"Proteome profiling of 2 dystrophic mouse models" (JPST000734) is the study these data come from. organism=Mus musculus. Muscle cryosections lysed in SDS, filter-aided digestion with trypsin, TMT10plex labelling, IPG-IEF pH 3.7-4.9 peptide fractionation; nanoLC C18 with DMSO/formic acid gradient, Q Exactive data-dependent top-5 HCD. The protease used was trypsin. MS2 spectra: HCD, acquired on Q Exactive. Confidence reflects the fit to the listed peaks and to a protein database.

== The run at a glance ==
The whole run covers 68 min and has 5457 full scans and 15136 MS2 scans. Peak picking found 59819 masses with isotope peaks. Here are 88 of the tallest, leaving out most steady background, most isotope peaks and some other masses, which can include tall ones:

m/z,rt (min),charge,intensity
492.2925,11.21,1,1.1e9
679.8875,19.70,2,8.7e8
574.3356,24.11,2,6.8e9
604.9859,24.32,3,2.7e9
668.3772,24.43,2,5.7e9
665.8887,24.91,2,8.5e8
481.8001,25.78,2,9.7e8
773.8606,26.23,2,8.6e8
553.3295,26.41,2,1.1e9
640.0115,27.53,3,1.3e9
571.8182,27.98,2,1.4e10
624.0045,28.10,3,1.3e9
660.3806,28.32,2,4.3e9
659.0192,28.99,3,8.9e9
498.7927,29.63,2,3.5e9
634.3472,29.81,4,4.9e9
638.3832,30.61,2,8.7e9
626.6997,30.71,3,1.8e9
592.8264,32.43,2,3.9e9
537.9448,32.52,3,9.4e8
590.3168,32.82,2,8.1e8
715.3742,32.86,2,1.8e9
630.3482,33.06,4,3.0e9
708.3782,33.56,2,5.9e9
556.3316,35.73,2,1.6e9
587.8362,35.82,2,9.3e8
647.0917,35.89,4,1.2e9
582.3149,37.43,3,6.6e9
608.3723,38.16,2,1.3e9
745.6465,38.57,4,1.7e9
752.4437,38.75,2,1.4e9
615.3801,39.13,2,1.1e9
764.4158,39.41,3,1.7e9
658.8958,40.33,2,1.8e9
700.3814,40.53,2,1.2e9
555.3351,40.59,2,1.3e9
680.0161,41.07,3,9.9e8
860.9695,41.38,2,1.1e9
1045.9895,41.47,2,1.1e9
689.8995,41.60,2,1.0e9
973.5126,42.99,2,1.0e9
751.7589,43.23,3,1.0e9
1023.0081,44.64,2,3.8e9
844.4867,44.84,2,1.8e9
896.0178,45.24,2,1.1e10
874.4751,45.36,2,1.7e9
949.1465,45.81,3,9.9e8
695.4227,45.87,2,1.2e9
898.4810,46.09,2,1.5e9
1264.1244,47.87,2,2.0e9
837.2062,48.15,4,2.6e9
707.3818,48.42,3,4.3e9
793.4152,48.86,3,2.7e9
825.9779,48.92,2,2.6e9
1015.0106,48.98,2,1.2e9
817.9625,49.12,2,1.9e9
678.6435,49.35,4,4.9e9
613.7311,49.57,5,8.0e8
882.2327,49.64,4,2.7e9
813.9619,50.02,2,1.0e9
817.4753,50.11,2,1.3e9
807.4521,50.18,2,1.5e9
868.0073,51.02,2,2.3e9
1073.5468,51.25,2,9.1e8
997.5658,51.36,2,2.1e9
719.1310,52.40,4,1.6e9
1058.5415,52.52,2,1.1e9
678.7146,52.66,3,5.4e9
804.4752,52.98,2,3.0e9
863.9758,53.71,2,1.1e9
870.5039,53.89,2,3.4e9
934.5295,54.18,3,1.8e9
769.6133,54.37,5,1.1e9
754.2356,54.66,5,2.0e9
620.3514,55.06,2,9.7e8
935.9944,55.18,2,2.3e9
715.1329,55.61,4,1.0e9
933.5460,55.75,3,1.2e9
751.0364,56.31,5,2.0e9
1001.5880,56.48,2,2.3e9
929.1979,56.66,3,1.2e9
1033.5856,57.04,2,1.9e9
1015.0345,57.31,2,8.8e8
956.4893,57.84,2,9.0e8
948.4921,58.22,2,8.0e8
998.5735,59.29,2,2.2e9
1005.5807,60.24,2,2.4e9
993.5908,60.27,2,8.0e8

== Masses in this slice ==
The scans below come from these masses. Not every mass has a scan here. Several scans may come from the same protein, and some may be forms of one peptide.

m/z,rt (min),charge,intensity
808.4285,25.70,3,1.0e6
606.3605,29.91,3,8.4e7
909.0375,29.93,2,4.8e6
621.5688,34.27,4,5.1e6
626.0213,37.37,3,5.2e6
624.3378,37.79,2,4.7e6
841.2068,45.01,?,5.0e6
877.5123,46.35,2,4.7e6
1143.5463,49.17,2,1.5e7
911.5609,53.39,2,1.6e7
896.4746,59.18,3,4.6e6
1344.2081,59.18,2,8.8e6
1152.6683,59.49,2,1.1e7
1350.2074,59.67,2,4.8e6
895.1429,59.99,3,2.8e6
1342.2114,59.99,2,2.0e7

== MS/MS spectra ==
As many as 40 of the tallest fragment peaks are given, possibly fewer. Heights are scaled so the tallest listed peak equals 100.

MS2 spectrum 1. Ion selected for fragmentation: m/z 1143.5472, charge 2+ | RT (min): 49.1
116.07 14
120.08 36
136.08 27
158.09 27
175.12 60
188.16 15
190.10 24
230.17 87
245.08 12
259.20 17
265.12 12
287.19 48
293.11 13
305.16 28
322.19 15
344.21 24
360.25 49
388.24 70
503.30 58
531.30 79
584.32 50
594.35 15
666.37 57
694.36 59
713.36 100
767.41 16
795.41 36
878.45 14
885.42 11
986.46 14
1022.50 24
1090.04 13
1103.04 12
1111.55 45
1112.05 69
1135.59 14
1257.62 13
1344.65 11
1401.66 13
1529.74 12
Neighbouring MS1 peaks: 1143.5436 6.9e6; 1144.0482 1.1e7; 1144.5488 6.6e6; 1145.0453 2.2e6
Annotation: [(175.12, "y1"), (322.19, "y2"), (584.32, "y4"), (713.36, "y5"), (885.42, "y7"), (986.46, "y8"), (1257.62, "y11"), (1344.65, "y12"), (287.19, "b1"), (388.24, "b2"), (531.30, "b3"), (694.36, "b4"), (795.41, "b5"), (158.09, "y1-NH3"), (305.16, "y2-NH3"), (878.45, "b6-CH4SO"), (1022.50, "b8-CH4SO"), (1135.59, "b9-CH4SO"), (259.20, "a1"), (360.25, "a2"), (503.30, "a3"), (666.37, "a4"), (767.41, "a5"), (1111.55, "prec-CH4SO^2+"), (245.08, "int. DE"), (265.12, "int. YT"), (293.11, "int. EY"), (120.08, "imm. F"), (136.08, "imm. Y"), (230.17, "tag ion"), (1112.05, "prec-CH4SO^2+ iso1")]
Candidate sequences:
* (+229.16)-GTE(+14.02)YTM(+15.99)SGLTTGDEYVFR (prob. 90%)

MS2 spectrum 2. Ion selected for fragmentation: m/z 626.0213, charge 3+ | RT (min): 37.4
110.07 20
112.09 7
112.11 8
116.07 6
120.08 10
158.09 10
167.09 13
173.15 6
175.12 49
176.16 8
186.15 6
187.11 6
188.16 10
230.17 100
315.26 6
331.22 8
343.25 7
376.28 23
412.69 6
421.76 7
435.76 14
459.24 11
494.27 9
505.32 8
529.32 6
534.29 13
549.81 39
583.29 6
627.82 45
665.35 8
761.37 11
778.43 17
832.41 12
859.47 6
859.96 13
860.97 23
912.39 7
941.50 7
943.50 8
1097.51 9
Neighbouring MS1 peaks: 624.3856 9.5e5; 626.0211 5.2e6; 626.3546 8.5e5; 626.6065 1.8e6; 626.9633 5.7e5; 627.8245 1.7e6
Annotation: [(376.28, "y1"), (505.32, "y2"), (665.35, "y3"), (778.43, "y4"), (435.76, "b4^2+"), (549.81, "b6^2+"), (230.17, "tag ion")]
Candidate sequences:
* (+229.16)-GD(-18.01)K(+229.16)ELDLC(+57.02)EK(+229.16) (prob. 75%)
* (+229.16)-GDK(+229.16)E(-18.01)LDLC(+57.02)EK(+229.16) (prob. 10%)
Too few site-determining ions to place the modification firmly.

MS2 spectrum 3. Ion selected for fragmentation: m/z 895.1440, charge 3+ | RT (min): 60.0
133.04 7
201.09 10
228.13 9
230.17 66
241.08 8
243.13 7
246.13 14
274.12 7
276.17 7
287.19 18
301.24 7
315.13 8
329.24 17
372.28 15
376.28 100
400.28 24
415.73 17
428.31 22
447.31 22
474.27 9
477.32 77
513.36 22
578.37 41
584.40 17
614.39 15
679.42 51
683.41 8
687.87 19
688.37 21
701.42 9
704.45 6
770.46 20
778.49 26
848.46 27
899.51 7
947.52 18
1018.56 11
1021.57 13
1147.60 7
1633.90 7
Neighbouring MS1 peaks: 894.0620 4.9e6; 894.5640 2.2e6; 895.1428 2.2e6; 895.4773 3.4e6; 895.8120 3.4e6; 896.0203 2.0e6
Annotation: [(376.28, "y1"), (477.32, "y2"), (578.37, "y3"), (679.42, "y4"), (778.49, "y5"), (329.24, "b1"), (428.31, "b2"), (614.39, "b3"), (701.42, "b4"), (848.46, "b5"), (947.52, "b6"), (1018.56, "b7"), (1147.60, "b8"), (683.41, "b4-H2O"), (301.24, "a1"), (201.09, "int. AE"), (228.13, "int. NL"), (243.13, "int. LE"), (246.13, "int. C(+57.02)I-CO"), (274.12, "int. C(+57.02)I"), (315.13, "int. AEN"), (133.04, "imm. C(cam)"), (230.17, "tag ion")]
Candidate sequences:
* (+229.16)-VVWSM(+15.99)VAENLEEC(+57.02)IVTTTK(+229.16) (prob. 99%)
Looks chimeric with: (+229.16)-GILAADESTGSIAK(+229.16), 2+, precursor 896.02. Ions: b2 400.28, y2 447.31, b3 513.36, b4 584.40, y5 704.45, b6 770.46, b7 899.51, y8 1021.57

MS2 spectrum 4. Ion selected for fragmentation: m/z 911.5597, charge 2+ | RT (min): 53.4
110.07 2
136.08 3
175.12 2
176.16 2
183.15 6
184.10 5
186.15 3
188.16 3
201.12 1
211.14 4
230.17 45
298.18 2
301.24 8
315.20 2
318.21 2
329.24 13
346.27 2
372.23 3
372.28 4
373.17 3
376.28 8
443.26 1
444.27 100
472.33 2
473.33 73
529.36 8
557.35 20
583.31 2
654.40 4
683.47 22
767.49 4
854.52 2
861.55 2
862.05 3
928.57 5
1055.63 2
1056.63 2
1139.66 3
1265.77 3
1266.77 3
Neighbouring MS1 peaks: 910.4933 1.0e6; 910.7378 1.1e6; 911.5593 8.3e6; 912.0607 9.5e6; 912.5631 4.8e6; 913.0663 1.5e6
Annotation: [(376.28, "y1"), (473.33, "y2"), (683.47, "y4"), (1055.63, "y7"), (1265.77, "y9"), (329.24, "b1"), (444.27, "b2"), (557.35, "b3"), (654.40, "b4"), (767.49, "b5"), (854.52, "b6"), (1139.66, "b8"), (301.24, "a1"), (529.36, "a3"), (183.15, "int. IP-CO"), (201.12, "int. IS"), (211.14, "int. IP"), (298.18, "int. PIS"), (373.17, "int. SGK(+100.02)"), (583.31, "int. PISGK(+100.02)"), (230.17, "tag ion"), (1056.63, "y7 iso1"), (1266.77, "y9 iso1")]
Candidate sequences:
* (+229.16)-VDIPISGK(+100.02)PLPK(+229.16) (prob. 90%)

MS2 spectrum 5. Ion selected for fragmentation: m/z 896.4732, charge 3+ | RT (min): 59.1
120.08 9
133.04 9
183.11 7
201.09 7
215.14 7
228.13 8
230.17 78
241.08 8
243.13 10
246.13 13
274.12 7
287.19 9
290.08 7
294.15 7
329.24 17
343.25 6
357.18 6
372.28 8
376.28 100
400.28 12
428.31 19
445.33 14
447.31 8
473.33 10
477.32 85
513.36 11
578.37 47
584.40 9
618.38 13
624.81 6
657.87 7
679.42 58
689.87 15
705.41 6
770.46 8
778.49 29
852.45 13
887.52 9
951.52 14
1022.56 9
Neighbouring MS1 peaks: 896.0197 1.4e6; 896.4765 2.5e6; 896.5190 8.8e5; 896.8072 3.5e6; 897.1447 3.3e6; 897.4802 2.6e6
Against scan 3, this peptide measures about 3.99 Da heavier. Shared peaks include that scan's b1, b2, y1, y2, y3, y4 and y5. Moved by the same mass: scan 3's b3 to 618.38, b4 to 705.41, b5 to 852.45, b6 to 951.52, b7 to 1022.56.
Annotation: [(376.28, "y1"), (477.32, "y2"), (578.37, "y3"), (679.42, "y4"), (778.49, "y5"), (329.24, "b1"), (428.31, "b2"), (618.38, "b3"), (705.41, "b4"), (852.45, "b5"), (951.52, "b6"), (1022.56, "b7"), (887.52, "b6-CH4SO"), (201.09, "int. AE"), (215.14, "int. LE-CO"), (228.13, "int. NL"), (243.13, "int. LE"), (246.13, "int. C(+57.02)I-CO"), (274.12, "int. C(+57.02)I"), (290.08, "int. EC(+57.02)"), (357.18, "int. ENL"), (133.04, "imm. C(cam)"), (230.17, "tag ion")]
Candidate sequences:
* (+229.16)-VVW(+3.99)SM(+15.99)VAENLEEC(+57.02)IVTTTK(+229.16) (prob. 90%)

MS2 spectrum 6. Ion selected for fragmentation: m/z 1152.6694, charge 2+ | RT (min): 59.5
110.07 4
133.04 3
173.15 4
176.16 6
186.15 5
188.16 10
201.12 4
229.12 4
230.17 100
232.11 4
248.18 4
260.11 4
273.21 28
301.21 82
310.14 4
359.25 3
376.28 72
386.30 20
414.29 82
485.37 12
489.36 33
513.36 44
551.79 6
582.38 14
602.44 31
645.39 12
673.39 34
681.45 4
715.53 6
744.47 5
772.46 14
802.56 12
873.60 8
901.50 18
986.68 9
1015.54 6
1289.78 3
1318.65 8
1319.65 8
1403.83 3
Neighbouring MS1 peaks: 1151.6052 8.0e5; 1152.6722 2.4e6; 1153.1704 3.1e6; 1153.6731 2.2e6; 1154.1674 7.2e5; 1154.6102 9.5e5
Annotation: [(376.28, "y1"), (489.36, "y2"), (602.44, "y3"), (715.53, "y4"), (802.56, "y5"), (873.60, "y6"), (986.68, "y7"), (1289.78, "y10"), (645.39, "y10^2+"), (1403.83, "y11"), (301.21, "b1"), (414.29, "b2"), (513.36, "b3"), (673.39, "b4"), (772.46, "b5"), (901.50, "b6"), (1015.54, "b7"), (1318.65, "b10"), (359.25, "y1-NH3"), (273.21, "a1"), (386.30, "a2"), (485.37, "a3"), (744.47, "a5"), (201.12, "int. SI"), (229.12, "int. VE"), (232.11, "int. VC(+57.02)-CO"), (260.11, "int. VC(+57.02)"), (133.04, "imm. C(cam)"), (230.17, "tag ion"), (1319.65, "b10 iso1")]
Candidate sequences:
* (+229.16)-ALVC(+57.02)VENSTDLASILIK(+229.16) (prob. 99%)

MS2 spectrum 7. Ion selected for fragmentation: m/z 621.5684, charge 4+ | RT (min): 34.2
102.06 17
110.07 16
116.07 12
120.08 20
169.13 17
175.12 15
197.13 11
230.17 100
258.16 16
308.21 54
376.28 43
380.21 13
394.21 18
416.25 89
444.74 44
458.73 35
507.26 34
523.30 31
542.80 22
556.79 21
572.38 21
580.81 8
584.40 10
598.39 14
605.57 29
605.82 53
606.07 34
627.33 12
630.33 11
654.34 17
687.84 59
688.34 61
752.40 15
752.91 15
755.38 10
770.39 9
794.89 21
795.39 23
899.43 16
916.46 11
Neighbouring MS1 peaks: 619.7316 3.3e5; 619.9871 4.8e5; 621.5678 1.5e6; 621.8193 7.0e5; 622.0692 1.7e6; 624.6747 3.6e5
Annotation: [(376.28, "y1"), (258.16, "b2^2+"), (394.21, "b4^2+"), (916.46, "b5"), (458.73, "b5^2+"), (507.26, "b6^2+"), (556.79, "b7^2+"), (630.33, "b8^2+"), (687.84, "b9^2+"), (794.89, "b11^2+"), (627.33, "b3-NH3"), (770.39, "b4-NH3"), (899.43, "b5-NH3"), (605.57, "prec-CH4SO^4+"), (102.06, "imm. E"), (120.08, "imm. F"), (230.17, "tag ion"), (605.82, "prec-CH4SO^4+ iso1"), (606.07, "prec-CH4SO^4+ iso2"), (688.34, "b9^2+ iso1"), (795.39, "b11^2+ iso1")]
Candidate sequences:
* (+229.16)-EREE(+14.02)EPVFDVDSEM(+15.99)RK(+229.16) (prob. 60%)
* (+229.16)-ERE(+14.02)EEPVFDVDSEM(+15.99)RK(+229.16) (prob. 20%)
* (+229.16)-E(+14.02)REEEPVFDVDSEM(+15.99)RK(+229.16) (prob. 10%)
Too few site-determining ions to place the modification firmly.

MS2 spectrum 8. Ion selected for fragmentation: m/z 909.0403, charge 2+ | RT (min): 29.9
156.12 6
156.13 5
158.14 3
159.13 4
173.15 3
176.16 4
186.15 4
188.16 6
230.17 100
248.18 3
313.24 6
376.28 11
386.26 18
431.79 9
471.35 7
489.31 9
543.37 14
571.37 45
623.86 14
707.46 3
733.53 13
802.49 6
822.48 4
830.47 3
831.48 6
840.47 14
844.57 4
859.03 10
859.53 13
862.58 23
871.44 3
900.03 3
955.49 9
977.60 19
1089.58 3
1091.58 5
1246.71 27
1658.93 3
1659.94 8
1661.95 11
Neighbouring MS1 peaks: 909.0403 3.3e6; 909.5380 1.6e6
Annotation: [(376.28, "y1"), (733.53, "y2"), (862.58, "y3"), (977.60, "y4"), (489.31, "y4^2+"), (1246.71, "y7"), (623.86, "y7^2+"), (571.37, "b2"), (840.47, "b5"), (955.49, "b6"), (844.57, "y3-H2O"), (543.37, "a2"), (900.03, "prec-H2O^2+"), (871.44, "int. PGDDEK(+229.16)"), (230.17, "tag ion")]
Candidate sequences:
* (+229.16)-IK(+100.02)PGDDEK(+229.16)K(+229.16) (prob. 90%)

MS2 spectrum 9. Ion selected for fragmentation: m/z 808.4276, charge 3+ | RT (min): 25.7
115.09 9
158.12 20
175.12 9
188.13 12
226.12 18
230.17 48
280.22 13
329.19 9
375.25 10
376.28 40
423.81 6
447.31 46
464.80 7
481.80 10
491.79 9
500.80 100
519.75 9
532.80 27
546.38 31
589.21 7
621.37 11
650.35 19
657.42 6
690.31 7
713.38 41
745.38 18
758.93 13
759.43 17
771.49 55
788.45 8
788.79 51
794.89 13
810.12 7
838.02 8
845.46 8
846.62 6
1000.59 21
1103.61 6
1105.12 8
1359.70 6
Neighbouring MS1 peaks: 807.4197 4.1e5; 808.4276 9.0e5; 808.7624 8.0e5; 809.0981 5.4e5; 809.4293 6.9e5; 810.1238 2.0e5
Annotation: [(376.28, "y1"), (447.31, "y2"), (546.38, "y3"), (771.49, "y5"), (1359.70, "y11"), (532.80, "b6^2+"), (657.42, "y4-NH3"), (1000.59, "b6-CH4SO"), (589.21, "int. PSDSSD"), (230.17, "tag ion")]
Candidate sequences:
* (+229.16)-K(+229.16)M(+15.99)GASDPSDSSDPQVAK(+229.16) (prob. 85%)

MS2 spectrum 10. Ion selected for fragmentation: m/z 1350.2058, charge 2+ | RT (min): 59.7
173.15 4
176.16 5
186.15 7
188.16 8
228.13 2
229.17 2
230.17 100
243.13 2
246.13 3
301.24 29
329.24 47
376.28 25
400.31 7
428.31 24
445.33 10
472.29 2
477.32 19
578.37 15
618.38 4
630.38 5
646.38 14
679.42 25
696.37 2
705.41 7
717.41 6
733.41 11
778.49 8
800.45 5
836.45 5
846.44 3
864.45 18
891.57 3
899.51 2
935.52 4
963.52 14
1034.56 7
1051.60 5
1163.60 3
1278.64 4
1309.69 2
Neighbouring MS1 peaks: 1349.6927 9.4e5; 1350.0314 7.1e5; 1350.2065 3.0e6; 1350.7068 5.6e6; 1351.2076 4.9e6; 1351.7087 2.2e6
Compared with scan 3, this peptide measures about 15.99 Da heavier. Recurring here: that scan's b1, b2, y1, y2, y3, y4 and y5. Moved by the same mass: scan 3's b5 to 864.45, b6 to 963.52, b7 to 1034.56, b8 to 1163.60.
Annotation: [(376.28, "y1"), (477.32, "y2"), (578.37, "y3"), (679.42, "y4"), (778.49, "y5"), (891.57, "y6"), (1051.60, "y7"), (1309.69, "y9"), (329.24, "b1"), (428.31, "b2"), (646.38, "b3"), (733.41, "b4"), (864.45, "b5"), (963.52, "b6"), (1034.56, "b7"), (1163.60, "b8"), (846.44, "b5-H2O"), (301.24, "a1"), (400.31, "a2"), (618.38, "a3"), (705.41, "a4"), (836.45, "a5"), (935.52, "a6"), (228.13, "int. NL"), (243.13, "int. LE"), (230.17, "tag ion")]
Candidate sequences:
* (+229.16)-VVW(+31.99)SMVAENLEEC(+57.02)IVTTTK(+229.16) (prob. 90%)

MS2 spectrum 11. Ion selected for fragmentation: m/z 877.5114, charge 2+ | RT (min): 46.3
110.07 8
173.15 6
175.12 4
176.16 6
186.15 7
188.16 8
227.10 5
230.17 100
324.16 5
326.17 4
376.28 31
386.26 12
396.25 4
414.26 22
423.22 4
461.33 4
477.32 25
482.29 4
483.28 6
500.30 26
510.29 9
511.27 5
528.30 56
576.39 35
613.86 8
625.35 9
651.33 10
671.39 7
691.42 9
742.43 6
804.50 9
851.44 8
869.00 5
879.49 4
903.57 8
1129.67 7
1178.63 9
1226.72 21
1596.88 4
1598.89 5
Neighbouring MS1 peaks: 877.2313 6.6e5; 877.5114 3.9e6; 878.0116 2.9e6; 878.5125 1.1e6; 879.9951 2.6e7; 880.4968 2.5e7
Annotation: [(376.28, "y1"), (477.32, "y2"), (576.39, "y3"), (691.42, "y4"), (804.50, "y5"), (903.57, "y6"), (1129.67, "y8"), (1226.72, "y9"), (613.86, "y9^2+"), (414.26, "b2"), (528.30, "b3"), (625.35, "b4"), (851.44, "b6"), (1178.63, "b9"), (396.25, "b2-H2O"), (510.29, "b3-H2O"), (511.27, "b3-NH3"), (386.26, "a2"), (500.30, "a3"), (869.00, "prec-NH3^2+"), (227.10, "int. PE"), (324.16, "int. PPE"), (326.17, "int. PEV"), (423.22, "int. PPEV"), (651.33, "int. PPEVLD"), (230.17, "tag ion")]
Candidate sequences:
* (+229.16)-PSNPPEVLDVTK(+229.16) (prob. 99%)

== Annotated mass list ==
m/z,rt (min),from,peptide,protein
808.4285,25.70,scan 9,(+229.16)-K(+229.16)M(+15.99)GASDPSDSSDPQVAK(+229.16),Ttn
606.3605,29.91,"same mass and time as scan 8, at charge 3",(+229.16)-IK(+100.02)PGDDEK(+229.16)K(+229.16),Ttn
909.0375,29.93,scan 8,(+229.16)-IK(+100.02)PGDDEK(+229.16)K(+229.16),Ttn
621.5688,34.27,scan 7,(+229.16)-EREE(+14.02)EPVFDVDSEM(+15.99)RK(+229.16) (site uncertain),Ttn
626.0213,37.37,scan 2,(+229.16)-GD(-18.01)K(+229.16)ELDLC(+57.02)EK(+229.16) (site uncertain),Ttn
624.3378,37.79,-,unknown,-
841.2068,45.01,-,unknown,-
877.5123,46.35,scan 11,(+229.16)-PSNPPEVLDVTK(+229.16),Ttn
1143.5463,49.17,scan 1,(+229.16)-GTE(+14.02)YTM(+15.99)SGLTTGDEYVFR,Ttn
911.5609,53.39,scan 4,(+229.16)-VDIPISGK(+100.02)PLPK(+229.16),Ttn
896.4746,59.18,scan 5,(+229.16)-VVW(+3.99)SM(+15.99)VAENLEEC(+57.02)IVTTTK(+229.16),Ttn
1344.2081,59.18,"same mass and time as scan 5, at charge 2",(+229.16)-VVW(+3.99)SM(+15.99)VAENLEEC(+57.02)IVTTTK(+229.16),Ttn
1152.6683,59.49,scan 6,(+229.16)-ALVC(+57.02)VENSTDLASILIK(+229.16),Ttn
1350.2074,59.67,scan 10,(+229.16)-VVW(+31.99)SMVAENLEEC(+57.02)IVTTTK(+229.16),Ttn
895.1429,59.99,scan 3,(+229.16)-VVWSM(+15.99)VAENLEEC(+57.02)IVTTTK(+229.16),Ttn
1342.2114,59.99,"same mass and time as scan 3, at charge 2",(+229.16)-VVWSM(+15.99)VAENLEEC(+57.02)IVTTTK(+229.16),Ttn

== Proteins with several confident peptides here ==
- Scans 1, 2, 3, 4, 5, 6, 7, 8, 9, 10 and 11: 9 peptides of Titin (Ttn, A2ASS6). These scans cover residues 27928-27945, 27951-27983, 28285-28296, 28706-28722, 28800-28818, 30873-30882, 32121-32132 and 33518-33526 of its 35213 residues.